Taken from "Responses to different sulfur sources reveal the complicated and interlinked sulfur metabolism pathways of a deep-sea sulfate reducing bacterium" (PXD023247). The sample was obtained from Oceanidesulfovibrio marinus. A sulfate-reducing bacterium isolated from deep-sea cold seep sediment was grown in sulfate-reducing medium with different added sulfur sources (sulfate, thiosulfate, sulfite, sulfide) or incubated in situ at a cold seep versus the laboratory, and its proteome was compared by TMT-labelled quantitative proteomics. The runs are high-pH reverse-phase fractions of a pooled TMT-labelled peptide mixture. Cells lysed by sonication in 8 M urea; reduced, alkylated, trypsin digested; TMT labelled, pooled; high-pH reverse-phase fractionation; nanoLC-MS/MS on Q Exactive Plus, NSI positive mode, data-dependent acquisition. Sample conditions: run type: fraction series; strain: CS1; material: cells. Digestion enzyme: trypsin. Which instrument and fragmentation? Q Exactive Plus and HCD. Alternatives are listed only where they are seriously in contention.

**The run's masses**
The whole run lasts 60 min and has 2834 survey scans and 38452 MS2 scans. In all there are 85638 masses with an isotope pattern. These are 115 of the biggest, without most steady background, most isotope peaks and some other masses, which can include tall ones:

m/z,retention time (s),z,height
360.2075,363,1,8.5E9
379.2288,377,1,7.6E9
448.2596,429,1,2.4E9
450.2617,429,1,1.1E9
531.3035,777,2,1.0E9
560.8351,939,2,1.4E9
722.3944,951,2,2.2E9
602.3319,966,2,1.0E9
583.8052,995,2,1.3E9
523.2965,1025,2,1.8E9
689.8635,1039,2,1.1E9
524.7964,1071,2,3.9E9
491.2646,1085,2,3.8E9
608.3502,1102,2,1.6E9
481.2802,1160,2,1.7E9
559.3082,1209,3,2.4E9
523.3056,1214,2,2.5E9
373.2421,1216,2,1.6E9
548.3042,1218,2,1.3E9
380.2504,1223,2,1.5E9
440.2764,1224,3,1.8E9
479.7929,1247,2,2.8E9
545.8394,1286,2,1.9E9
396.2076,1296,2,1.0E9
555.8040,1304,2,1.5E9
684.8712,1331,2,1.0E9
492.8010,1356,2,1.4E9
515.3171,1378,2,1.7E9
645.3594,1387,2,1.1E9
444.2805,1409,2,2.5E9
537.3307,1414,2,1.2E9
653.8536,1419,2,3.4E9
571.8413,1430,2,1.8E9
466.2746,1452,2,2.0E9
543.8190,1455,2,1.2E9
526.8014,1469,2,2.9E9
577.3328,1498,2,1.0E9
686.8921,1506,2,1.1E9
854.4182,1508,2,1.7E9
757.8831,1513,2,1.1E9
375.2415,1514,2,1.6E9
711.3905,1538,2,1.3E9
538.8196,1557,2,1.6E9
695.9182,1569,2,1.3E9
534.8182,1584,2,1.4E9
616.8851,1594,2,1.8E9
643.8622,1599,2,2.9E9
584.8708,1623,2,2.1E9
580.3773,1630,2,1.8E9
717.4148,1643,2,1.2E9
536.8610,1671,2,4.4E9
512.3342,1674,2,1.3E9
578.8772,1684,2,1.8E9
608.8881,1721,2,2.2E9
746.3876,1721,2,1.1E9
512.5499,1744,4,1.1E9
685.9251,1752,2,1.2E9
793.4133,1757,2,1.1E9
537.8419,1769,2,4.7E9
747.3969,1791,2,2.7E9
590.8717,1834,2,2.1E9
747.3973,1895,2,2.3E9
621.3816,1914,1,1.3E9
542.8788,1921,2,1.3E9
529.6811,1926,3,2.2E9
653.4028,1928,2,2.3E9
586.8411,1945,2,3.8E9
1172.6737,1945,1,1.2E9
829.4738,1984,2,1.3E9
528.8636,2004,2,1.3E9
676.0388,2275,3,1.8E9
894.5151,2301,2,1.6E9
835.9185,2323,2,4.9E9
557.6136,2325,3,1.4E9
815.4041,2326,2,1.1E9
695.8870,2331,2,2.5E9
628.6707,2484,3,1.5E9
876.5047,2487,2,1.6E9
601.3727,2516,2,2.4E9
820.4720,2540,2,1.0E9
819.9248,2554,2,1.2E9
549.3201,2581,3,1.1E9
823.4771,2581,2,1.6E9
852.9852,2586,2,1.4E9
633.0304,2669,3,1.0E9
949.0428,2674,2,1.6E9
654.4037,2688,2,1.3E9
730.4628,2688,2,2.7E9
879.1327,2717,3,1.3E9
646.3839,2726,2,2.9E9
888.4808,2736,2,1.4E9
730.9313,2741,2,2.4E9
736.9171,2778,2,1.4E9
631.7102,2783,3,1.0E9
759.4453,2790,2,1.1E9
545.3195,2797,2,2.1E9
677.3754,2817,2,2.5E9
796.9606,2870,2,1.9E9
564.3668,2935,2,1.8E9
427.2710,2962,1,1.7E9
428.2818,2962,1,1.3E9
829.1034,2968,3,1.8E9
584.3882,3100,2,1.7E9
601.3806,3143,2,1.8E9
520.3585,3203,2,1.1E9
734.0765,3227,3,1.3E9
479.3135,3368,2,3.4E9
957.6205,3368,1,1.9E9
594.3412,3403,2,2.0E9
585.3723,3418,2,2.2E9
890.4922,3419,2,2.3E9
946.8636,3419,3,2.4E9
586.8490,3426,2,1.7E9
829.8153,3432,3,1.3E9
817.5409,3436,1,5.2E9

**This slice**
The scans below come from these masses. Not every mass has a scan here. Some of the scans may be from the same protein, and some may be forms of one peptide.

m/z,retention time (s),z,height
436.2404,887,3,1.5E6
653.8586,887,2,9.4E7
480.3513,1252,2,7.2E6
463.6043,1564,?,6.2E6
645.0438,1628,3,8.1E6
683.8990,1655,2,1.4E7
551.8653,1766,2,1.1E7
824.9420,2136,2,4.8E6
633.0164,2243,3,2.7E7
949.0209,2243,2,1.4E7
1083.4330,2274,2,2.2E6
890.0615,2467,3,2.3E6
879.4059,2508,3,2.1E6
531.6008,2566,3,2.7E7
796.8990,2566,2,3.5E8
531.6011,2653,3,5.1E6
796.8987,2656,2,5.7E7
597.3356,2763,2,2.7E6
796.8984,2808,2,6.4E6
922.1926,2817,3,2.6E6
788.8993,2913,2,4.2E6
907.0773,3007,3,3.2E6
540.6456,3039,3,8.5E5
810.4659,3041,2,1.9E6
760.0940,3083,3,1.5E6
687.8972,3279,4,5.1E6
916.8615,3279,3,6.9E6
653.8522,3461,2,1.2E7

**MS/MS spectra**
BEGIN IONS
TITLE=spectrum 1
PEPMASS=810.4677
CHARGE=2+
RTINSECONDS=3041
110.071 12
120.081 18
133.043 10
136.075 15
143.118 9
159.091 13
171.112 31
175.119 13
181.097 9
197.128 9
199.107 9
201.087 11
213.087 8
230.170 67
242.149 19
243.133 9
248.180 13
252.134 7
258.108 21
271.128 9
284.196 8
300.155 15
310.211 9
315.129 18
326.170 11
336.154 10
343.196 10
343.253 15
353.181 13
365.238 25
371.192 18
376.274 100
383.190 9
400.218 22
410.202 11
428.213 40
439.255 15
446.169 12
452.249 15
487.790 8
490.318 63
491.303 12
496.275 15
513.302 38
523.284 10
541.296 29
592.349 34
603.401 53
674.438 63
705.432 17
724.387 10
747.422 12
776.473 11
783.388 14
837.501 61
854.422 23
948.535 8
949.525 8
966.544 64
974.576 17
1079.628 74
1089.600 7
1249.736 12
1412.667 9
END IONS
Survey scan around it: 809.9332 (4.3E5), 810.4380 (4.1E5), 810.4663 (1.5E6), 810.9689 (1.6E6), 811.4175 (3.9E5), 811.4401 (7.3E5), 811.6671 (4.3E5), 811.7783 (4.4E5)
Peak labels: 376.274: y1, 1079.628: y7, 230.170: tag ion, 966.544: y6, 490.318: y2, 674.438: y4, 837.501: y5, 603.401: y3, 428.213: b5, 513.302: a6, 171.112: b2, 541.296: b6, 400.218: a5, 258.108: int(GAE), 242.149: b3, 371.192: b4, 315.129: int(GAEG), 300.155: int(EGI), 136.075: immonium Y, 353.181: b4-H2O, 1249.736: y9, 410.202: b5-H2O, 201.087: int(AE), 343.196: a4, 523.284: b6-H2O, 143.118: a2, 243.133: int(IE), 284.196: int(GII), 948.535: y6-H2O, 949.525: y6-NH3
Proposed sequence: LGAEGIIEYALNK[TMT6plex]
Confidence: almost certain
Runners-up: -
From: ATP phosphoribosyltransferase (hisG, A0A6P1ZJL5)

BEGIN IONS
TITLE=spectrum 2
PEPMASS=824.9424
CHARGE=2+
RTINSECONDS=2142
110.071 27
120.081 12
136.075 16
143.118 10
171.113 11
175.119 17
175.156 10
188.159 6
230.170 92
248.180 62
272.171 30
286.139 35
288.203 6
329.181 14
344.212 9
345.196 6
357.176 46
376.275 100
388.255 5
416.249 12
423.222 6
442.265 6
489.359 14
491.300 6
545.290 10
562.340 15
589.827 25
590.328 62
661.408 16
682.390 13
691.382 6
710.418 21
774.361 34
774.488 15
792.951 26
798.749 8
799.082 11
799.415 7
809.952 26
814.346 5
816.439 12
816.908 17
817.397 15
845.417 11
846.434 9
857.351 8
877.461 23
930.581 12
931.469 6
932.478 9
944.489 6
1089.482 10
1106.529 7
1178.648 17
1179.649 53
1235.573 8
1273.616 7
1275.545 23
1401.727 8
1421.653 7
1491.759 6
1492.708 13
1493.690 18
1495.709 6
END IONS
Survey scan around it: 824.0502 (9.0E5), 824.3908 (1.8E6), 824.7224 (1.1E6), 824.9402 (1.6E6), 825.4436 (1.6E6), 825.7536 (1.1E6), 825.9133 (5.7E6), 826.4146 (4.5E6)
Peak labels: 376.275: y1, 230.170: tag ion, 136.075: immonium Y, 120.081: immonium F, 816.439: precursor-NH3++, 344.212: b1, 1273.616: b8, 491.300: y2
Proposed sequence: [TMT6plex]-NFTQQYFDK[TMT6plex]
Confidence: highly likely
Runners-up: -
From: ATP phosphoribosyltransferase (hisG, A0A6P1ZJL5)

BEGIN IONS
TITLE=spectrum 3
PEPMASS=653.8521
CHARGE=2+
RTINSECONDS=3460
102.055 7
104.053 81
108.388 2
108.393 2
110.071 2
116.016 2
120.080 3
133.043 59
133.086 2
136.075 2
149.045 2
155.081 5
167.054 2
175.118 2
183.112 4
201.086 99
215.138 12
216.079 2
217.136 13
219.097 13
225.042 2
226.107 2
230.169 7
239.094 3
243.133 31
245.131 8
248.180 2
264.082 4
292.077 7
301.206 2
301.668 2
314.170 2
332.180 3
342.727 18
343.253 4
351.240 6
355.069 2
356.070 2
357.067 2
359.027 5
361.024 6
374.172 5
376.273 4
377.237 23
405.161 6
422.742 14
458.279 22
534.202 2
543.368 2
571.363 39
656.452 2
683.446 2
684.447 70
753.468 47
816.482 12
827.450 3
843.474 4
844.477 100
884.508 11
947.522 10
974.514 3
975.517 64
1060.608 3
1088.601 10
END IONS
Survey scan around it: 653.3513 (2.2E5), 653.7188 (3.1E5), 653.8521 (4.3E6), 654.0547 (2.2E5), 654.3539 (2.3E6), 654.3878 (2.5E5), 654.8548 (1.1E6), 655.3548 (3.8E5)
Peak labels: 844.477: b5, 201.086: y2-H2O, 104.053: immonium M, 684.447: b4, 975.517: b6, 133.043: immonium C(cam), 571.363: b3, 243.133: int(LE), 458.279: b2, 217.136: int(ML-CO), 219.097: y2, 215.138: int(LE-CO), 816.482: a5, 947.522: a6, 1088.601: b7, 245.131: int(ML), 292.077: int(C[Carbamidomethyl]M), 230.169: tag ion, 102.055: immonium E, 405.161: int(LC[Carbamidomethyl]M), 374.172: int(MLE), 343.253: b1, 264.082: int(C[Carbamidomethyl]M-CO), 332.180: y3, 1060.608: a7, 656.452: a4, 314.170: y3-H2O, 534.202: int(C[Carbamidomethyl]MLE), 543.368: a3
Proposed sequence: [TMT6plex]-LDILC[Carbamidomethyl]MLEA
Confidence: almost certain
Runners-up: -
From: 4-diphosphocytidyl-2-C-methyl-D-erythritol kinase (ispE, A0ABX6NDJ1)

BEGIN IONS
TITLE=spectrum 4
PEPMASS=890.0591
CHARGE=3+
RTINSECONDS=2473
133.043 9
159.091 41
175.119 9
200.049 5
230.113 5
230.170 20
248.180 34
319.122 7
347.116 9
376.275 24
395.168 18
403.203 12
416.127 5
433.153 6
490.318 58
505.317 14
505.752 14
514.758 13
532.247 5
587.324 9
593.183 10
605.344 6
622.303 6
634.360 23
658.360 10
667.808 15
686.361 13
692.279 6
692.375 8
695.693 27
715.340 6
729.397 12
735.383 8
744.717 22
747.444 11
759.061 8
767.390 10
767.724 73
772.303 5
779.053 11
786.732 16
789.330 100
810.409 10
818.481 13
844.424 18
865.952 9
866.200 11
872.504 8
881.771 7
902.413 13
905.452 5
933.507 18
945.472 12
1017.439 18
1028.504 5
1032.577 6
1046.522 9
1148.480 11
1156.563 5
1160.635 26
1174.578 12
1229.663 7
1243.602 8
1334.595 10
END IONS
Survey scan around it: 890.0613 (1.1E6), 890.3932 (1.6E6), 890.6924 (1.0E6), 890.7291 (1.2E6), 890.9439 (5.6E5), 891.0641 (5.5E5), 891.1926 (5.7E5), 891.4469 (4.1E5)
Peak labels: 789.330: y7, 159.091: immonium W, 230.170: tag ion, 1017.439: y9, 395.168: y7++, 844.424: b6, 902.413: y8, 729.397: b5, 403.203: y4, 1174.578: b9, 945.472: b7, 1148.480: y10, 658.360: b4, 593.183: int(C[Carbamidomethyl]WMD), 1046.522: b8, 133.043: immonium C(cam), 175.119: y1, 587.324: b3, 433.153: int(WMD), 692.279: y6, 1028.504: b8-H2O, 772.303: y7-NH3, 532.247: y5, 1156.563: b9-H2O
Proposed sequence: [TMT6plex]-DIEAADTTQC[Carbamidomethyl]WMDIPC[Carbamidomethyl]EGGNR
Confidence: almost certain
Runners-up: -
From: Adenylyl-sulfate reductase subunit beta (aprB, A0A6P1ZM66)

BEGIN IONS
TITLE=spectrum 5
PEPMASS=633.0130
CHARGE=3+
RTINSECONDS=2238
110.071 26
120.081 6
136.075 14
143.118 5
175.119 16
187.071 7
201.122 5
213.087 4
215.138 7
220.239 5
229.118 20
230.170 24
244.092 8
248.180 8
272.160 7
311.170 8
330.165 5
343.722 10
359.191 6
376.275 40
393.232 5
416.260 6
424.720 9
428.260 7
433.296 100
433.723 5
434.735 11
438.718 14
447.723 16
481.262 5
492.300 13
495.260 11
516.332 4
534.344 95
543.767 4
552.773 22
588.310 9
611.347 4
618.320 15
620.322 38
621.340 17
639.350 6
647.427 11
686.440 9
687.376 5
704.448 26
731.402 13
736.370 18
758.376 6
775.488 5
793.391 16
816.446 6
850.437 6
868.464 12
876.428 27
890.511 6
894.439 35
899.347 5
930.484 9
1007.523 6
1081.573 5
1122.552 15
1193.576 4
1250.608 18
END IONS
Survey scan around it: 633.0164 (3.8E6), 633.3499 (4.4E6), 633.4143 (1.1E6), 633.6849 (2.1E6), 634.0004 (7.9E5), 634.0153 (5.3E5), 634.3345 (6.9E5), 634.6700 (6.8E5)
Peak labels: 433.296: y2, 534.344: y3, 376.275: y1, 894.439: b6, 876.428: b6-H2O, 704.448: y5, 230.170: tag ion, 229.118: int(VE), 1250.608: b10, 736.370: b4, 621.340: b3, 793.391: b5, 1122.552: b8, 136.075: immonium Y, 492.300: b2, 647.427: y4, 343.722: y5-H2O++, 686.440: y5-H2O, 244.092: int(DAG), 215.138: int(TL), 272.160: int(GTL), 187.071: int(DA), 1007.523: b7, 890.511: y7, 775.488: y6, 330.165: int(TLD), 201.122: int(VE-CO), 393.232: b1, 1193.576: b9, 516.332: y3-H2O
Proposed sequence: [TMT6plex]-YVEDGTLDAGLTGK[TMT6plex]
Confidence: highly likely
Runners-up: -
From: ATP phosphoribosyltransferase (hisG, A0A6P1ZJL5)

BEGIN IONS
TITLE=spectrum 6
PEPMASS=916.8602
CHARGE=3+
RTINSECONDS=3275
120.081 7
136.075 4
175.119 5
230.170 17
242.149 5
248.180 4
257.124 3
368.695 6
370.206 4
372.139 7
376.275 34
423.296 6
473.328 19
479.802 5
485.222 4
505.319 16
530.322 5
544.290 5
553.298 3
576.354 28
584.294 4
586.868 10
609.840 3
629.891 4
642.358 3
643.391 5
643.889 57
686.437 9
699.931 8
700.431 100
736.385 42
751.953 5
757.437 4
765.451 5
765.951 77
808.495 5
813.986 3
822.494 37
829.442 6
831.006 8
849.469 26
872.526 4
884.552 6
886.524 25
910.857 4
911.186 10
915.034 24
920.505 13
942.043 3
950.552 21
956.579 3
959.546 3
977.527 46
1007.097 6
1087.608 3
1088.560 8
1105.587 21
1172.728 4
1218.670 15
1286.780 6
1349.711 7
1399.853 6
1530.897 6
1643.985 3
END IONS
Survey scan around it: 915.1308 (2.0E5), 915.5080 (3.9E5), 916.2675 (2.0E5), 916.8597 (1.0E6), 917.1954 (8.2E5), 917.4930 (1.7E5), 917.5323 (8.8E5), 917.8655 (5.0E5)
Peak labels: 700.431: b8++, 765.951: b9++, 643.889: b7++, 977.527: y7, 736.385: y4, 822.494: b10++, 376.275: y1, 576.354: y3, 849.469: y5, 886.524: b11++, 915.034: b12++, 1105.587: y8, 950.552: b13++, 230.170: tag ion, 505.319: y2, 1218.670: y9, 920.505: y6, 586.868: b6++, 911.186: precursor-NH3+++, 1088.560: y8-NH3, 1349.711: y10, 368.695: y4++, 1399.853: b8, 1007.097: b14++, 1286.780: b7, 1530.897: b9, 242.149: int(LQ), 530.322: b5++, 544.290: y8-H2O++, 479.802: b4++, 1172.728: b6, 910.857: precursor-H2O+++, 370.206: int(LQGA), 757.437: b9-NH3++, 257.124: int(QGA), 1643.985: b10, 553.298: y8++, 942.043: b13-NH3++, 813.986: b10-NH3++, 609.840: y9++
Proposed sequence: [TMT6plex]-EK[TMT6plex]IETLNLMLQGALC[Carbamidomethyl]AEK[TMT6plex]
Confidence: almost certain
Runners-up: -
From: ATP phosphoribosyltransferase (hisG, A0A6P1ZJL5)

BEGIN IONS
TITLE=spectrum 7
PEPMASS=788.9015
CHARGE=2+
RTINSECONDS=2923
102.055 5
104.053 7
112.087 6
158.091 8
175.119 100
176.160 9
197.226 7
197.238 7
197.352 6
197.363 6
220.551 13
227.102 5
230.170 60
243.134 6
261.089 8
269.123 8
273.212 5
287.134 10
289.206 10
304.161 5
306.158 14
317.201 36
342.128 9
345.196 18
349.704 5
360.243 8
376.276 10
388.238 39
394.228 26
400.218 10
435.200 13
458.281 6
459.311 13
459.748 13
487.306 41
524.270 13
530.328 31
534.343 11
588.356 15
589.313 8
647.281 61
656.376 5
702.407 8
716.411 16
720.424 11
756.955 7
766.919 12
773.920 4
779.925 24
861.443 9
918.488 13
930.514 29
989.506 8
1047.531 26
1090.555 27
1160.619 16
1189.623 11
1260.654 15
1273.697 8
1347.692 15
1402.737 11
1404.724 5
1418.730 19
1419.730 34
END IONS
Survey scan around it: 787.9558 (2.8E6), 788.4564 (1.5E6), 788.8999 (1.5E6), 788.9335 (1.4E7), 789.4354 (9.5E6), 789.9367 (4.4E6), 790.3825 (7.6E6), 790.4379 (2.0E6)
Peak labels: 175.119: y1, 647.281: y5, 230.170: tag ion, 317.201: a1, 930.514: b6, 345.196: b1, 306.158: y2, 435.200: y3, 342.128: int(PDE), 158.091: y1-NH3, 702.407: b4, 104.053: immonium M, 112.087: immonium R-NH3, 458.281: b2, 102.055: immonium E
Proposed sequence: [TMT6plex]-DLMILDPDEMR
Confidence: almost certain
Runners-up: -
From: Adenylyl-sulfate reductase subunit beta (aprB, A0A6P1ZM66)

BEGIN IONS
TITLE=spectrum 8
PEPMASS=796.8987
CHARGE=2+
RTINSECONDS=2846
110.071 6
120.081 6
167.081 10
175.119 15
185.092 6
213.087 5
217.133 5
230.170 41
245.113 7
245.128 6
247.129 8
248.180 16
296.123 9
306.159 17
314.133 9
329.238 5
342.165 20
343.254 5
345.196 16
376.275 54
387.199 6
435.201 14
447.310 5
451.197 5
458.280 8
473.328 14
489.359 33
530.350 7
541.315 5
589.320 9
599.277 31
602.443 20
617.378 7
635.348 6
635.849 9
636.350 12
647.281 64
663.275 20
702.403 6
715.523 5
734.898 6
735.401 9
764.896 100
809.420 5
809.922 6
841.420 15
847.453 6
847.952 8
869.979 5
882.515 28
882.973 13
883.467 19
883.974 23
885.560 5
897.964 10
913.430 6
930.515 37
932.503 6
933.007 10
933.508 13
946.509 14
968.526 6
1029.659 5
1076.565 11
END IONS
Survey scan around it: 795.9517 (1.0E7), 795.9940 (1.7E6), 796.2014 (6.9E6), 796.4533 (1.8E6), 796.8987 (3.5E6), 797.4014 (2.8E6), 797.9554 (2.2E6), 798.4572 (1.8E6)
Peak labels: 764.896: precursor-CH4SO++, 647.281: y5, 230.170: tag ion, 882.515: b6-CH4SO, 306.159: y2, 345.196: b1, 175.119: y1, 435.201: y3, 946.509: b6, 458.280: b2, 541.315: b3-CH4SO
Proposed sequence: [TMT6plex]-DLM[Oxidation]ILDPDEMR
Confidence: less likely
Runners-up: [TMT6plex]-DLMILDPDEM[Oxidation]R [less likely]; [TMT6plex]-DLMILDP[Oxidation]DEMR [less likely]
Same sequence; the site is what is uncertain.
From: Adenylyl-sulfate reductase subunit beta (aprB, A0A6P1ZM66), if the peptide is right

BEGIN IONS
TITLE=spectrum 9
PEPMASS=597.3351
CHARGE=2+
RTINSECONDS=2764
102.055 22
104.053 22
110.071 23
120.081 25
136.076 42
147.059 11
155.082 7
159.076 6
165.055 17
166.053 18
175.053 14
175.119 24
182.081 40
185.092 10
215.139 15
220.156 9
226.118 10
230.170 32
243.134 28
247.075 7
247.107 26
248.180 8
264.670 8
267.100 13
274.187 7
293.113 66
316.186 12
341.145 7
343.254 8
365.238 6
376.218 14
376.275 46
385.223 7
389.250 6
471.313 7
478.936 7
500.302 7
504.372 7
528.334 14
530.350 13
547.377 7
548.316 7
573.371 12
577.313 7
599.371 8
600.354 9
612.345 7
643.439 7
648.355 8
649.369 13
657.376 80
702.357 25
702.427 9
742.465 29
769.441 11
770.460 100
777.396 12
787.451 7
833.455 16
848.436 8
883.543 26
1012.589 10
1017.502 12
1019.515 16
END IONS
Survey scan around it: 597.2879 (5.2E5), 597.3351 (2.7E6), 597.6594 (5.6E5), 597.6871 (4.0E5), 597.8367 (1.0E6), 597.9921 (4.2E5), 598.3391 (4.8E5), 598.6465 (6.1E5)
Peak labels: 770.460: b6, 657.376: b5, 293.113: y2-H2O, 136.076: immonium Y, 182.081: y1, 230.170: tag ion, 742.465: a6, 883.543: b7, 102.055: immonium E, 1012.589: b8, 600.354: b4, 343.254: b1, 471.313: b3
Proposed sequence: [TMT6plex]-LGAEGIIEY
Confidence: almost certain
Runners-up: -
From: ATP phosphoribosyltransferase (hisG, A0A6P1ZJL5)

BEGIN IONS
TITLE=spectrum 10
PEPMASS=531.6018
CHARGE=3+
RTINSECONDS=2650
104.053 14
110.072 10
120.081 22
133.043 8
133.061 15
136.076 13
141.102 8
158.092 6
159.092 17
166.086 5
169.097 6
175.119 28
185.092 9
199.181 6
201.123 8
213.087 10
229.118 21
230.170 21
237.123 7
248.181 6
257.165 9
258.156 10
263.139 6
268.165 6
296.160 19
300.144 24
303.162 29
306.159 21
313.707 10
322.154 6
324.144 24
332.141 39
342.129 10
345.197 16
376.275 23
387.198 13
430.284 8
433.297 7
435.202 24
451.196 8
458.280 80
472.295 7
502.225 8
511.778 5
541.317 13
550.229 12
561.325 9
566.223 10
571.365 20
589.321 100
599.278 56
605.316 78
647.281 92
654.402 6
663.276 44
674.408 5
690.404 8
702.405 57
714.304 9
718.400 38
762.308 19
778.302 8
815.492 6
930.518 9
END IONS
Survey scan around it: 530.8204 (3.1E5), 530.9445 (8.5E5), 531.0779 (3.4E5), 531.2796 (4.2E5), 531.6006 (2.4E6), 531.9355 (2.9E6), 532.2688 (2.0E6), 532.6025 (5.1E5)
Compared with scan 7, the neutral mass is about 16.00 Da heavier. Shared peaks include scan 7's b1, b2, b4, b6 and y1. Moved by the same mass: that scan's y2 to 322.154, y3 to 451.196, y5 to 663.276.
Peak labels: 589.321: b3, 458.280: b2, 702.405: b4, 599.278: y5-CH4SO, 663.276: y5, 332.141: y5++, 175.119: y1, 300.144: y5-CH4SO++, 230.170: tag ion, 345.197: b1, 104.053: immonium M, 387.198: y3-CH4SO, 566.223: y4, 258.156: y2-CH4SO, 342.129: int(PDE), 714.304: y6-CH4SO, 930.518: b6, 561.325: a3, 430.284: a2, 451.196: y3, 778.302: y6, 502.225: y4-CH4SO, 322.154: y2, 158.092: y1-NH3, 815.492: b5, 674.408: a4
Proposed sequence: [TMT6plex]-DLMILDPDEM[Oxidation]R
Confidence: about even
Runners-up: [TMT6plex]-DLM[Oxidation]ILDPDEMR [less likely]
Same sequence; the site is what is uncertain.
From: Adenylyl-sulfate reductase subunit beta (aprB, A0A6P1ZM66)

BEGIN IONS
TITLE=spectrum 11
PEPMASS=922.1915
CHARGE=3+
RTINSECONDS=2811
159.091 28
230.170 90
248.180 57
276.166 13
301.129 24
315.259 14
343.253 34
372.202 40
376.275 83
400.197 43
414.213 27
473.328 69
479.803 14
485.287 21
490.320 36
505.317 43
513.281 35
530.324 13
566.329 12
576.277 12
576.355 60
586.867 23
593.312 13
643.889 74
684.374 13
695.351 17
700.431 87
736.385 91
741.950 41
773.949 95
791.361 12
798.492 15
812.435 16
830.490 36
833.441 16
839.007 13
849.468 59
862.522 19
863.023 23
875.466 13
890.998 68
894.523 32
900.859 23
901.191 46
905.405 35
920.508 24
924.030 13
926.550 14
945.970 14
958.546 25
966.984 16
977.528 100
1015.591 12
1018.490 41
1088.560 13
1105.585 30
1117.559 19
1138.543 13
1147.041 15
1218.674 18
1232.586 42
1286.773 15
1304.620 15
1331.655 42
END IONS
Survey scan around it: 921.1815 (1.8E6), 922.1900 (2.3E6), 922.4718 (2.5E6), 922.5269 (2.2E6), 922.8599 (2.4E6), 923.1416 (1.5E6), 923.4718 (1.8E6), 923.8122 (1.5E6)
Relative to scan 6, this peptide measures about 15.99 Da heavier. Shared peaks include that scan's y2, y3, y4, y5, y6, y7, y8 and y9. Shifted by that mass, divided by the ion's charge: that scan's b9++ to 773.949, b10++ to 830.490, b11++ to 894.523, b13++ to 958.546.
Peak labels: 977.528: y7, 773.949: b9++, 736.385: y4, 230.170: tag ion, 700.431: b8++, 376.275: y1, 643.889: b7++, 576.355: y3, 849.468: y5, 901.191: precursor-CH4SO+++ iso1, 505.317: y2, 830.490: b10++, 894.523: b11++, 1105.585: y8, 958.546: b13++, 920.508: y6, 586.867: b6++, 900.859: precursor-CH4SO+++, 1218.674: y9, 1286.773: b7, 479.803: b4++, 1088.560: y8-NH3, 530.324: b5++
Proposed sequence: [TMT6plex]-EK[TMT6plex]IETLNLM[Oxidation]LQGALC[Carbamidomethyl]AEK[TMT6plex]
Confidence: almost certain
Runners-up: -
From: ATP phosphoribosyltransferase (hisG, A0A6P1ZJL5)

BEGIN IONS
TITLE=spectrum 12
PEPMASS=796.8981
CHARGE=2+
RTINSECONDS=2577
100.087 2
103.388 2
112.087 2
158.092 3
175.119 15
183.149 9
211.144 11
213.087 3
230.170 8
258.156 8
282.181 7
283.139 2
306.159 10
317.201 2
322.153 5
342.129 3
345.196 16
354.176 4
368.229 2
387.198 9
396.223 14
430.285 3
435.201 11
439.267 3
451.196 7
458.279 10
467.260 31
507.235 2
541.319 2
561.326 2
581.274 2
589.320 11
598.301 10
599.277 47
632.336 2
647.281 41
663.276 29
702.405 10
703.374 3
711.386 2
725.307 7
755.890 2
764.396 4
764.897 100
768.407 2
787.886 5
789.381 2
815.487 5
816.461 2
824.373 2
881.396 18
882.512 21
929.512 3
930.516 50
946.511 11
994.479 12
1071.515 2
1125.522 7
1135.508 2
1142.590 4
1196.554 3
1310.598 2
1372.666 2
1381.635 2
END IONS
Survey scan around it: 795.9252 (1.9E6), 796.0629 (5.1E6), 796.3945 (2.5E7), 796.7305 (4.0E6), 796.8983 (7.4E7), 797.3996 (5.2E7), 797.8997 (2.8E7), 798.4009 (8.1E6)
Relative to scan 7, this peptide measures about 15.99 Da heavier. The peaks in common include that scan's b1, b2, b4, b6 and y1. Shifted by that mass: scan 7's y2 to 322.153, y3 to 451.196, y5 to 663.276.
Peak labels: 764.897: precursor-CH4SO++, 930.516: b6, 599.277: y5-CH4SO, 663.276: y5, 345.196: b1, 175.119: y1, 589.320: b3, 702.405: b4, 458.279: b2, 387.198: y3-CH4SO, 230.170: tag ion, 258.156: y2-CH4SO, 451.196: y3, 787.886: precursor-H2O++, 815.487: b5, 322.153: y2, 1142.590: b8, 158.092: y1-NH3, 342.129: int(PDE), 430.285: a2, 561.326: a3, 1071.515: y9-CH4SO, 112.087: immonium R-NH3, 1135.508: y9, 317.201: a1
Proposed sequence: [TMT6plex]-DLMILDPDEM[Oxidation]R
Confidence: almost certain
Runners-up: -
From: Adenylyl-sulfate reductase subunit beta (aprB, A0A6P1ZM66)

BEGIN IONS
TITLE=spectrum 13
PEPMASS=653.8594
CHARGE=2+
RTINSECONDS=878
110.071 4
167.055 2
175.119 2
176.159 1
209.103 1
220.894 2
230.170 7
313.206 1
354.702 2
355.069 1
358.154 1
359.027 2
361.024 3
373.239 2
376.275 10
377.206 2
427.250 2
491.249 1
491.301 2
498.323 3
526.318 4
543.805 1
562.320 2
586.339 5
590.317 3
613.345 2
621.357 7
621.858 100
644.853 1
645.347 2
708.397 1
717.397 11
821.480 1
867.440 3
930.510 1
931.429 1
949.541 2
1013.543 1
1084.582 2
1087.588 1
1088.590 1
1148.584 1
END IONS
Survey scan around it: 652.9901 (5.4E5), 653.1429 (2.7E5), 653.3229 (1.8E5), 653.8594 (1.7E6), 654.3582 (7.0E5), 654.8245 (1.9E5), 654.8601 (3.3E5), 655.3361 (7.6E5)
Peak labels: 621.858: precursor-CH4SO++, 717.397: y4, 376.275: y1, 230.170: tag ion, 526.318: b3-CH4SO, 590.317: b3, 867.440: b6-CH4SO, 562.320: a3, 427.250: b2-CH4SO, 645.347: precursor-NH3++, 377.206: b1, 491.301: y2, 644.853: precursor-H2O++, 491.249: b2, 931.429: b6, 930.510: y6
Proposed sequence: [TMT6plex]-M[Oxidation]NVPEDK[TMT6plex]
Confidence: almost certain
Runners-up: -
From: ATP phosphoribosyltransferase (hisG, A0A6P1ZJL5)

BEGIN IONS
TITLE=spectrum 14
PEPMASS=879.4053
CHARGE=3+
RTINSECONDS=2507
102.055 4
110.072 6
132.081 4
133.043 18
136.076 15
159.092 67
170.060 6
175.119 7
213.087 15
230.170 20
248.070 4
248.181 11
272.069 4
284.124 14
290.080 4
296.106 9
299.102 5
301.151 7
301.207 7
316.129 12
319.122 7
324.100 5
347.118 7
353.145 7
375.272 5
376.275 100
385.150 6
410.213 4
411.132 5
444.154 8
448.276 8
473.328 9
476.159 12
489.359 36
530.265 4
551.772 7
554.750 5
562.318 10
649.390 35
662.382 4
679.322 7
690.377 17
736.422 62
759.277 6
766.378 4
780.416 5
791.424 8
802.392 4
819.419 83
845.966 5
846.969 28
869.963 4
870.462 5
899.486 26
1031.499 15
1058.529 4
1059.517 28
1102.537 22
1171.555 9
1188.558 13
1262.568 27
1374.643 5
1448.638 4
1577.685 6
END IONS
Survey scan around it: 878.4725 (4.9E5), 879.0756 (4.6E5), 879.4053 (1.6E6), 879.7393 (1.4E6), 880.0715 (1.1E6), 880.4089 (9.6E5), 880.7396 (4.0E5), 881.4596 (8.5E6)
Peak labels: 376.275: y1, 819.419: b5, 159.092: immonium W, 736.422: y4, 489.359: y2, 649.390: y3, 1059.517: y6, 1262.568: b9, 899.486: y5, 1102.537: b8, 230.170: tag ion, 133.043: immonium C(cam), 690.377: b4, 136.076: immonium Y, 213.087: int(PD), 1031.499: b7, 284.124: int(PDA), 1188.558: y7, 476.159: int(C[Carbamidomethyl]WE), 316.129: int(WE), 562.318: b3, 296.106: int(C[Carbamidomethyl]Y-CO), 791.424: a5, 444.154: int(PDAC[Carbamidomethyl]), 448.276: b2, 319.122: int(C[Carbamidomethyl]W-CO), 301.207: b1, 347.118: int(C[Carbamidomethyl]W), 1577.685: b11, 759.277: int(PDAC[Carbamidomethyl]WE), 324.100: int(C[Carbamidomethyl]Y), 411.132: int(C[Carbamidomethyl]YS), 1374.643: y8, 530.265: y6++, 290.080: int(EC[Carbamidomethyl]), 1448.638: b10, 102.055: immonium E, 802.392: b5-NH3, 662.382: a4, 248.070: int(SC[Carbamidomethyl]), 272.069: int(EC[Carbamidomethyl]-H2O)
Proposed sequence: [TMT6plex]-AFNQEPDAC[Carbamidomethyl]WEC[Carbamidomethyl]YSC[Carbamidomethyl]IK[TMT6plex]
Confidence: almost certain
Runners-up: -
From: Adenylyl-sulfate reductase subunit beta (aprB, A0A6P1ZM66)

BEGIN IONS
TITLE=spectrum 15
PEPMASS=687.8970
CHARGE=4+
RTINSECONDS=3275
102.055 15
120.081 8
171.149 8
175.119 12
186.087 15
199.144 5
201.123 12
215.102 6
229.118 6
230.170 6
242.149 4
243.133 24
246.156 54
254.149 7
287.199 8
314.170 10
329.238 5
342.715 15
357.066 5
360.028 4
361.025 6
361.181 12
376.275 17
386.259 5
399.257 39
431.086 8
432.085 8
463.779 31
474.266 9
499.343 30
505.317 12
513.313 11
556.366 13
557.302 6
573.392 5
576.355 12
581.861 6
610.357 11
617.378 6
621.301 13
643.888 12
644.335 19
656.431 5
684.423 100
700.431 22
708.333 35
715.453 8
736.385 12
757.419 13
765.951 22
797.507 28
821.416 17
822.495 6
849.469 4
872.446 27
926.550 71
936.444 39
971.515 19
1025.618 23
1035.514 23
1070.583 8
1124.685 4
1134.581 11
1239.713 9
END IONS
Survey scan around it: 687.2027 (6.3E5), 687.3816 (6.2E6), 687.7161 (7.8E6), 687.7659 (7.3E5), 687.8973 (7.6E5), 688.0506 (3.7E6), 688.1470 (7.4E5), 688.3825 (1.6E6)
The same neutral mass as scan 6, at another charge and at about the same time. The peaks in common include that scan's b8++, b9++, b10++, y1, y2, y3, y4 and y5.
Peak labels: 700.431: b8++, 765.951: b9++, 376.275: y1, 102.055: immonium E, 736.385: y4, 643.888: b7++, 576.355: y3, 505.317: y2, 822.495: b10++, 230.170: tag ion, 849.469: y5
Proposed sequence: [TMT6plex]-EK[TMT6plex]IETLNLMLQGALC[Carbamidomethyl]AEK[TMT6plex]
Confidence: highly likely
Runners-up: -
From: ATP phosphoribosyltransferase (hisG, A0A6P1ZJL5)
Probably mixed in: [TMT6plex]-VGIGQLEVVDLSM[Oxidation]LDAR/3 at m/z 687.38, with 175.119: y1, 246.156: y2, 361.181: y3, 386.259: b2, 474.266: y4, 499.343: b3, 556.366: b4, 621.301: y5, 684.423: b5, 708.333: y6, 797.507: b6, 821.416: y7, 926.550: b7, 936.444: y8, 1025.618: b8, 1035.514: y9, 1124.685: b9, 1134.581: y10, 1239.713: b10

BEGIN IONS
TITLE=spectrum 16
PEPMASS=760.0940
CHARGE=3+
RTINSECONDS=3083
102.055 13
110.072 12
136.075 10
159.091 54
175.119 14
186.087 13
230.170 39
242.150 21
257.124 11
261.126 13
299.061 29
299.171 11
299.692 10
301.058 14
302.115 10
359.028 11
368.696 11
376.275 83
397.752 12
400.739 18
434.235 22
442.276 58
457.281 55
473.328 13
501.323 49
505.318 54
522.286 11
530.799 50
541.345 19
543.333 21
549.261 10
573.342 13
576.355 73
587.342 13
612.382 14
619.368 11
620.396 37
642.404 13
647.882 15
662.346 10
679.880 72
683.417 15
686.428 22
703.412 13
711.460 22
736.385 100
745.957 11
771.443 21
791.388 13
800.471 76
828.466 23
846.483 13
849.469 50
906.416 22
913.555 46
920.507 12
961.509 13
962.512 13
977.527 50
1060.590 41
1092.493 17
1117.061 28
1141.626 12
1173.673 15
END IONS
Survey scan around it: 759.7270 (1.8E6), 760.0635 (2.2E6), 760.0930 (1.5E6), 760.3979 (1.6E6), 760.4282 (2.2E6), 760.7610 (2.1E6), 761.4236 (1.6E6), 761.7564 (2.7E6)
Relative to scan 11, the neutral mass is about 486.29 Da lighter. The peaks in common include scan 11's y1, y2, y3, y4, y5, y6 and y7. Shifted by that mass: scan 11's b7 to 800.471 (b5 here).
Peak labels: 736.385: y4, 376.275: y1, 800.471: b5, 576.355: y3, 505.318: y2, 977.527: y7, 849.469: y5, 913.555: b6, 1060.590: b7, 230.170: tag ion, 686.428: b4, 242.150: int(GAL), 1173.673: b8, 102.055: immonium E, 573.342: b3, 920.507: y6, 257.124: int(QGA), 299.171: int(LQG), 368.696: y4++
Proposed sequence: [TMT6plex]-IETLNLM[Oxidation]LQGALC[Carbamidomethyl]AEK[TMT6plex]
Confidence: almost certain
Runners-up: -
From: ATP phosphoribosyltransferase (hisG, A0A6P1ZJL5)
Probably mixed in: [TMT6plex]-VVDVEGPM[Oxidation]GWDYAAVPLGR/3 at m/z 759.39, with 175.119: y1, 442.276: y4, 541.345: y5, 543.333: b3, 612.382: y6, 642.404: b4, 683.417: y7, 771.443: b5, 828.466: b6, 846.483: y8, 961.509: y9

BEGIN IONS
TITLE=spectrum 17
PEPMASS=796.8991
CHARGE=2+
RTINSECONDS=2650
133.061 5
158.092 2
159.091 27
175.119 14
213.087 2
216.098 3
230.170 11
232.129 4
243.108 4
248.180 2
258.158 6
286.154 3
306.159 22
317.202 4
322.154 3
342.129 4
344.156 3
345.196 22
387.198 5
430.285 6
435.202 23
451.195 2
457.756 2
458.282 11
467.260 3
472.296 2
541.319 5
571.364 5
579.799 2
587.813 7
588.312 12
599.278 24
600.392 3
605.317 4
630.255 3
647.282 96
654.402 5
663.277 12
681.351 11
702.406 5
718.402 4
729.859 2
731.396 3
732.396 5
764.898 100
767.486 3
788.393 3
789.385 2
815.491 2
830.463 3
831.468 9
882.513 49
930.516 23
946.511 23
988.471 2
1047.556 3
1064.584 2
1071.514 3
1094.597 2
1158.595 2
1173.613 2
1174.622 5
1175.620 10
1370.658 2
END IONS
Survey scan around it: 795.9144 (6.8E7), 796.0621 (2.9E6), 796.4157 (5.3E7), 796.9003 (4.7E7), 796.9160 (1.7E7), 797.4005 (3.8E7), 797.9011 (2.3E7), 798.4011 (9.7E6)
The same precursor as scan 12. A modification may sit on another residue here, which would move the fragments between the two sites. Recurring here: scan 12's b1, b2 and y1.
Peak labels: 764.898: precursor-CH4SO++, 647.282: y5, 882.513: b6-CH4SO, 435.202: y3, 946.511: b6, 306.159: y2, 345.196: b1, 175.119: y1, 458.282: b2, 230.170: tag ion, 430.285: a2, 541.319: b3-CH4SO, 654.402: b4-CH4SO, 718.402: b4, 342.129: int(PDE), 317.202: a1, 605.317: b3, 630.255: y5-NH3, 767.486: b5-CH4SO, 1071.514: y9-CH4SO, 1094.597: b8-CH4SO, 1158.595: b8, 158.092: y1-NH3, 988.471: y8
Proposed sequence: [TMT6plex]-DLM[Oxidation]ILDPDEMR
Confidence: almost certain
Runners-up: -
From: Adenylyl-sulfate reductase subunit beta (aprB, A0A6P1ZM66)

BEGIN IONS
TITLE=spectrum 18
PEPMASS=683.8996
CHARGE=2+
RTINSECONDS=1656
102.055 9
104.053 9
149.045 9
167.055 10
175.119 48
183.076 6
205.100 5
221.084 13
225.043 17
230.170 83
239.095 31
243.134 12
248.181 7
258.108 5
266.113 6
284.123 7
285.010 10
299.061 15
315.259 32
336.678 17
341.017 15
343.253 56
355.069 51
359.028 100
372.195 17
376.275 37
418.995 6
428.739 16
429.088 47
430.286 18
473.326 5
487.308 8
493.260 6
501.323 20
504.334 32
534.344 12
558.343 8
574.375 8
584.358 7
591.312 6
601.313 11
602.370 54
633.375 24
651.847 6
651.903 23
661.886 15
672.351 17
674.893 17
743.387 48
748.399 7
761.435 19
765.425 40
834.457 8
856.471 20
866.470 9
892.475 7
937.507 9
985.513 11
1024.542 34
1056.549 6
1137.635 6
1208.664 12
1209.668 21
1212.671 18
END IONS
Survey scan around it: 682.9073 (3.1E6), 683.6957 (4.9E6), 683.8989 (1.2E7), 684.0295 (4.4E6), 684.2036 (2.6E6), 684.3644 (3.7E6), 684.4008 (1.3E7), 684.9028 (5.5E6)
Peak labels: 230.170: tag ion, 343.253: b1, 602.370: b4, 175.119: y1, 765.425: y7, 1024.542: y10, 315.259: a1, 501.323: b3, 430.286: b2, 674.893: precursor-H2O++, 866.470: y8, 937.507: y9, 102.055: immonium E, 574.375: a4, 584.358: b4-H2O, 748.399: y7-NH3, 591.312: int(PPPGIE), 473.326: a3
Proposed sequence: [TMT6plex]-ISATPPPGIER
Confidence: almost certain
Runners-up: -
From: 4-diphosphocytidyl-2-C-methyl-D-erythritol kinase (ispE, A0ABX6NDJ1)

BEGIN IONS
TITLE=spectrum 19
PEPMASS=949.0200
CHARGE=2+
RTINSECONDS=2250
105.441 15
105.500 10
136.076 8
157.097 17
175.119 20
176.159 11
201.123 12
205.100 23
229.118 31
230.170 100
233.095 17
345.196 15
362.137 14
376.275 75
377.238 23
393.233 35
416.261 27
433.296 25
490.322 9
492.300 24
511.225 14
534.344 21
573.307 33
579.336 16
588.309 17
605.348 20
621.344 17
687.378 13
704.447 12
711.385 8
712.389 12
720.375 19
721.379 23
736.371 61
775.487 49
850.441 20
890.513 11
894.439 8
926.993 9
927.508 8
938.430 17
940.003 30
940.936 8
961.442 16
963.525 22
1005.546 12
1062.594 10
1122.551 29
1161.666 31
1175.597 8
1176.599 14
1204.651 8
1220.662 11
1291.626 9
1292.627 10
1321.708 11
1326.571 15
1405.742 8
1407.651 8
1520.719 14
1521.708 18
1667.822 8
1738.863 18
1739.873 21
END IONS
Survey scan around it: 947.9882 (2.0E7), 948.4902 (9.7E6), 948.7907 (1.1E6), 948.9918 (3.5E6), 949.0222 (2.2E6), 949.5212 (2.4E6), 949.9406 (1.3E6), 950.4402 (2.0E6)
Same neutral mass as scan 5, in a different charge state and at about the same time. Recurring here: scan 5's b6, b8, y1, y2, y3, y5, y6 and y7.
Peak labels: 230.170: tag ion, 376.275: y1, 736.371: b4, 775.487: y6, 393.233: b1, 1161.666: y10, 1122.551: b8, 433.296: y2, 492.300: b2, 534.344: y3, 621.344: b3, 704.447: y5, 890.513: y7, 894.439: b6, 1405.742: y12, 136.076: immonium Y
Proposed sequence: [TMT6plex]-YVEDGTLDAGLTGK[TMT6plex]
Confidence: almost certain
Runners-up: -
From: ATP phosphoribosyltransferase (hisG, A0A6P1ZJL5)

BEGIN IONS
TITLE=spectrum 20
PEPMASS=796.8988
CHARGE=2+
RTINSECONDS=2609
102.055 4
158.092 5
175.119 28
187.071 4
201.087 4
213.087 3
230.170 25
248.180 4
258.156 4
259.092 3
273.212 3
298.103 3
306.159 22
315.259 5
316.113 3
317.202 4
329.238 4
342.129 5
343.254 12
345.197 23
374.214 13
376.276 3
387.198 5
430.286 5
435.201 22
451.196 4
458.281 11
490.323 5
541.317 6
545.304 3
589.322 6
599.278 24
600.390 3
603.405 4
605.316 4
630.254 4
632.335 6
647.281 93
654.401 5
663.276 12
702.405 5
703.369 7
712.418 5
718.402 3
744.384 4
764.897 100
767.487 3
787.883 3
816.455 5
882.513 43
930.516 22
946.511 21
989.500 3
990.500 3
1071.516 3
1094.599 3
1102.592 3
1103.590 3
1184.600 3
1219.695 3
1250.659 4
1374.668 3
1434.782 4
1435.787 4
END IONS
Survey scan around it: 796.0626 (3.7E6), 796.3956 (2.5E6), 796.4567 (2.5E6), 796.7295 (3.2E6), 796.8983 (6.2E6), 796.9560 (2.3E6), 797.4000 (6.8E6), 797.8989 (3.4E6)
Same precursor as scan 17. Shared peaks include scan 17's b2, b3, b4, b6, y1, y2, y3 and y5.
Peak labels: 764.897: precursor-CH4SO++, 647.281: y5, 882.513: b6-CH4SO, 175.119: y1, 230.170: tag ion, 345.197: b1, 306.159: y2, 435.201: y3, 946.511: b6, 458.281: b2, 541.317: b3-CH4SO, 430.286: a2, 158.092: y1-NH3, 342.129: int(PDE), 654.401: b4-CH4SO, 605.316: b3, 102.055: immonium E, 317.202: a1, 630.254: y5-NH3, 767.487: b5-CH4SO, 1094.599: b8-CH4SO, 787.883: precursor-H2O++, 718.402: b4, 1071.516: y9-CH4SO, 1184.600: y10-CH4SO
Proposed sequence: [TMT6plex]-DLM[Oxidation]ILDPDEMR
Confidence: almost certain
Runners-up: -
From: Adenylyl-sulfate reductase subunit beta (aprB, A0A6P1ZM66)

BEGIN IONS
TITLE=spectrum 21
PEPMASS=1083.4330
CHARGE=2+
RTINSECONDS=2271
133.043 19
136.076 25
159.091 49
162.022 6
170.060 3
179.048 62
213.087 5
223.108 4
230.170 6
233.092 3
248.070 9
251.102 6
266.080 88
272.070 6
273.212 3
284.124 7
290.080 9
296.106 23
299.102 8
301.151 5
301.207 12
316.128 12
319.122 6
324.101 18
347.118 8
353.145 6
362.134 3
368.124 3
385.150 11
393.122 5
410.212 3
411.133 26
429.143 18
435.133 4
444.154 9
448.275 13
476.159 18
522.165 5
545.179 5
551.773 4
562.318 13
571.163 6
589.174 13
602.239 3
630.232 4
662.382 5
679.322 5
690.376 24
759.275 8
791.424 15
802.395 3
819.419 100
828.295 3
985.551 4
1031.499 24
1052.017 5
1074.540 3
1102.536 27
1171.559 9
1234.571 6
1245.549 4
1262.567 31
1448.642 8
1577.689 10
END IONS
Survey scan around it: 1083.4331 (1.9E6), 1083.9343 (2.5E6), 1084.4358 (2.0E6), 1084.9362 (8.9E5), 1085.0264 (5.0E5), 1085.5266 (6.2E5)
Compared with scan 14, the neutral mass is about 470.34 Da lighter. Shared peaks include scan 14's b3, b4, b5, b7, b8, b9, b10 and b11. Moved by the same mass: that scan's y3 to 179.048 (y1 here), y4 to 266.080 (y2 here), y5 to 429.143 (y3 here), y6 to 589.174 (y4 here).
Peak labels: 819.419: b5, 266.080: y2, 179.048: y1, 159.091: immonium W, 1262.567: b9, 1102.536: b8, 411.133: y3-H2O, 136.076: immonium Y, 690.376: b4, 1031.499: b7, 296.106: int(C[Carbamidomethyl]Y-CO), 133.043: immonium C(cam), 324.101: int(C[Carbamidomethyl]Y), 429.143: y3, 476.159: int(C[Carbamidomethyl]WE), 791.424: a5, 589.174: y4, 562.318: b3, 448.275: b2, 301.207: b1, 316.128: int(WE), 1577.689: b11, 248.070: y2-H2O, 444.154: int(PDAC[Carbamidomethyl]), 290.080: int(EC[Carbamidomethyl]), 347.118: int(C[Carbamidomethyl]W), 759.275: int(PDAC[Carbamidomethyl]WE), 1448.642: b10, 284.124: int(PDA), 230.170: tag ion, 251.102: int(YS), 571.163: y4-H2O, 319.122: int(C[Carbamidomethyl]W-CO), 272.070: int(EC[Carbamidomethyl]-H2O), 1234.571: a9, 662.382: a4, 213.087: int(PD), 223.108: int(YS-CO), 1245.549: b9-NH3, 630.232: int(PDAC[Carbamidomethyl]W), 233.092: int(YS-H2O), 1074.540: a8, 273.212: a1, 802.395: b5-NH3
Proposed sequence: [TMT6plex]-AFNQEPDAC[Carbamidomethyl]WEC[Carbamidomethyl]YSC[Carbamidomethyl]
Confidence: almost certain
Runners-up: -
From: Adenylyl-sulfate reductase subunit beta (aprB, A0A6P1ZM66)

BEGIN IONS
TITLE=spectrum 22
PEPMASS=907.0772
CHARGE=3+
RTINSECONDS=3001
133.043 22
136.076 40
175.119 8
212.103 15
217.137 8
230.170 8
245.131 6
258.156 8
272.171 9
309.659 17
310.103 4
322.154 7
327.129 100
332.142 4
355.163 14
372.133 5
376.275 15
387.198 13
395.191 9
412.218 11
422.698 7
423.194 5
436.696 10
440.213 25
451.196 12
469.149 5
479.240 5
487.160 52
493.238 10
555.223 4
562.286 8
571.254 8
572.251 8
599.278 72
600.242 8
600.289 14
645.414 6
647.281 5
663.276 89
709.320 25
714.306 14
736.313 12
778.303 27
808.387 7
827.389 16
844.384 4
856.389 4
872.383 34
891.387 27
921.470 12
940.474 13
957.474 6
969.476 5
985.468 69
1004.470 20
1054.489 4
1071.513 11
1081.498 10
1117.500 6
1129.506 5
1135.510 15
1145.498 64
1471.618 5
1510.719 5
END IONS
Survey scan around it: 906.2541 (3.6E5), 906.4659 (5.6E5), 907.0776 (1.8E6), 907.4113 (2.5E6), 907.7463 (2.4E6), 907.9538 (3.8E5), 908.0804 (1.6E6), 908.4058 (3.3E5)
Compared with scan 12, this peptide measures about 1126.43 Da heavier. Recurring here: scan 12's y1, y2, y3, y5 and y9. Moved by the same mass: that scan's b1 to 1471.618 (b10 here).
Peak labels: 327.129: int(PND), 663.276: y5, 599.278: y5-CH4SO, 985.468: b6, 1145.498: b7, 487.160: int(C[Carbamidomethyl]PND), 136.076: immonium Y, 872.383: b5, 891.387: y7, 778.303: y6, 709.320: b4, 440.213: int(PNDL), 133.043: immonium C(cam), 1004.470: y8, 827.389: y7-CH4SO, 212.103: int(PN), 1135.510: y9, 714.306: y6-CH4SO, 940.474: y8-CH4SO, 387.198: y3-CH4SO, 451.196: y3, 921.470: b6-CH4SO, 1071.513: y9-CH4SO, 1081.498: b7-CH4SO, 258.156: y2-CH4SO, 571.254: int(PNDLM), 230.170: tag ion, 175.119: y1, 217.137: int(LM-CO), 562.286: b3, 808.387: b5-CH4SO, 322.154: y2, 957.474: a6, 1117.500: y9-H2O, 245.131: int(LM), 372.133: int(C[Carbamidomethyl]PN), 1471.618: b10, 1510.719: y13-CH4SO, 844.384: a5, 332.142: y5++
Proposed sequence: [TMT6plex]-TAC[Carbamidomethyl]M[Oxidation]YIC[Carbamidomethyl]PNDLMILDPDEM[Oxidation]R
Confidence: almost certain
Runners-up: -
From: Adenylyl-sulfate reductase subunit beta (aprB, A0A6P1ZM66)

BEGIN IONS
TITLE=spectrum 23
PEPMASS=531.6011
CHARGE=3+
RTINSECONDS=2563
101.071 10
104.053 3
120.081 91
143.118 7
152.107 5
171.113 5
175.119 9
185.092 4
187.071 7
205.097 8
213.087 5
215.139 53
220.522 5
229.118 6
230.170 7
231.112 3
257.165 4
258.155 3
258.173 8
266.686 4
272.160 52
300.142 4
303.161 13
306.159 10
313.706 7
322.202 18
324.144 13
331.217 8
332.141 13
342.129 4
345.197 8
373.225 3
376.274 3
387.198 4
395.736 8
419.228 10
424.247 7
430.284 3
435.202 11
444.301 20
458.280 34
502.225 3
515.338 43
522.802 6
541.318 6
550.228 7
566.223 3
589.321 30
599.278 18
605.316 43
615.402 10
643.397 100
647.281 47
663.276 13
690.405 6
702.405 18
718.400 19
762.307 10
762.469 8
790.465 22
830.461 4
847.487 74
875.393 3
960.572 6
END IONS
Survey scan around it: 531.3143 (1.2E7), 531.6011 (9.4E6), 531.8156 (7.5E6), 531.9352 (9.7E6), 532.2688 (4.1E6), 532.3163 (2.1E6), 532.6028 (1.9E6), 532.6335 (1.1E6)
Same neutral mass as scan 12, in a different charge state and at about the same time. A modification may sit on another residue here, which would move the fragments between the two sites. Recurring here: scan 12's b1, b2 and y1.
Peak labels: 647.281: y5, 605.316: b3, 458.280: b2, 718.400: b4, 324.144: y5++, 435.202: y3, 762.307: y6, 306.159: y2, 175.119: y1, 345.197: b1, 550.228: y4, 230.170: tag ion, 541.318: b3-CH4SO, 690.405: a4, 342.129: int(PDE), 875.393: y7, 430.284: a2, 104.053: immonium M
Proposed sequence: [TMT6plex]-DLM[Oxidation]ILDPDEMR
Confidence: almost certain
Runners-up: -
From: Adenylyl-sulfate reductase subunit beta (aprB, A0A6P1ZM66)

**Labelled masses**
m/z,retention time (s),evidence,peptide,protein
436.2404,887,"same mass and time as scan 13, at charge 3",[TMT6plex]-M[Oxidation]NVPEDK[TMT6plex],hisG
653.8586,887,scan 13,[TMT6plex]-M[Oxidation]NVPEDK[TMT6plex],hisG
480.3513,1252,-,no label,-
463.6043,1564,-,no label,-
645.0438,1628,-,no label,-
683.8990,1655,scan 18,[TMT6plex]-ISATPPPGIER,ispE
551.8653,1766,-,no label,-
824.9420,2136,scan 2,[TMT6plex]-NFTQQYFDK[TMT6plex],hisG
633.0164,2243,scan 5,[TMT6plex]-YVEDGTLDAGLTGK[TMT6plex],hisG
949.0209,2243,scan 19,[TMT6plex]-YVEDGTLDAGLTGK[TMT6plex],hisG
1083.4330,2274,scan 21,[TMT6plex]-AFNQEPDAC[Carbamidomethyl]WEC[Carbamidomethyl]YSC[Carbamidomethyl],aprB
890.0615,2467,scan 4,[TMT6plex]-DIEAADTTQC[Carbamidomethyl]WMDIPC[Carbamidomethyl]EGGNR,aprB
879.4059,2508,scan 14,[TMT6plex]-AFNQEPDAC[Carbamidomethyl]WEC[Carbamidomethyl]YSC[Carbamidomethyl]IK[TMT6plex],aprB
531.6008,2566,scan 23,[TMT6plex]-DLM[Oxidation]ILDPDEMR,aprB
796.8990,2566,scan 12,[TMT6plex]-DLMILDPDEM[Oxidation]R,aprB
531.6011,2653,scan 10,[TMT6plex]-DLMILDPDEM[Oxidation]R (site uncertain),aprB
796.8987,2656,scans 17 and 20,[TMT6plex]-DLM[Oxidation]ILDPDEMR,aprB
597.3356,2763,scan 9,[TMT6plex]-LGAEGIIEY,hisG
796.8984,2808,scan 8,[TMT6plex]-DLM[Oxidation]ILDPDEMR (only a guess),"aprB, if the peptide is right"
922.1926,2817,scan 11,[TMT6plex]-EK[TMT6plex]IETLNLM[Oxidation]LQGALC[Carbamidomethyl]AEK[TMT6plex],hisG
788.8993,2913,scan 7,[TMT6plex]-DLMILDPDEMR,aprB
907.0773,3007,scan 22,[TMT6plex]-TAC[Carbamidomethyl]M[Oxidation]YIC[Carbamidomethyl]PNDLMILDPDEM[Oxidation]R,aprB
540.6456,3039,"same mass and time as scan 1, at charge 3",LGAEGIIEYALNK[TMT6plex],hisG
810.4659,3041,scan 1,LGAEGIIEYALNK[TMT6plex],hisG
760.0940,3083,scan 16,[TMT6plex]-IETLNLM[Oxidation]LQGALC[Carbamidomethyl]AEK[TMT6plex],hisG
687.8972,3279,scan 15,[TMT6plex]-EK[TMT6plex]IETLNLMLQGALC[Carbamidomethyl]AEK[TMT6plex],hisG
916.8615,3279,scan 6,[TMT6plex]-EK[TMT6plex]IETLNLMLQGALC[Carbamidomethyl]AEK[TMT6plex],hisG
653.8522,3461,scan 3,[TMT6plex]-LDILC[Carbamidomethyl]MLEA,ispE

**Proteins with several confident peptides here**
- Scans 1, 2, 5, 6, 9, 11, 13, 15, 16 and 19: 7 peptides of ATP phosphoribosyltransferase (hisG, A0A6P1ZJL5). These scans cover residues 60-73, 128-136, 204-221, 227-233 and 279-291 of its 293 residues.
- Scans 3 and 18: 2 peptides of 4-diphosphocytidyl-2-C-methyl-D-erythritol kinase (ispE, A0ABX6NDJ1). These scans cover residues 282-301 of its 301 residues.
- Scans 4, 7, 10, 12, 14, 17, 20, 21, 22 and 23: 5 peptides of Adenylyl-sulfate reductase subunit beta (aprB, A0A6P1ZM66). These scans cover residues 19-55 and 147-167 of its 167 residues. Scan 8 may belong here too.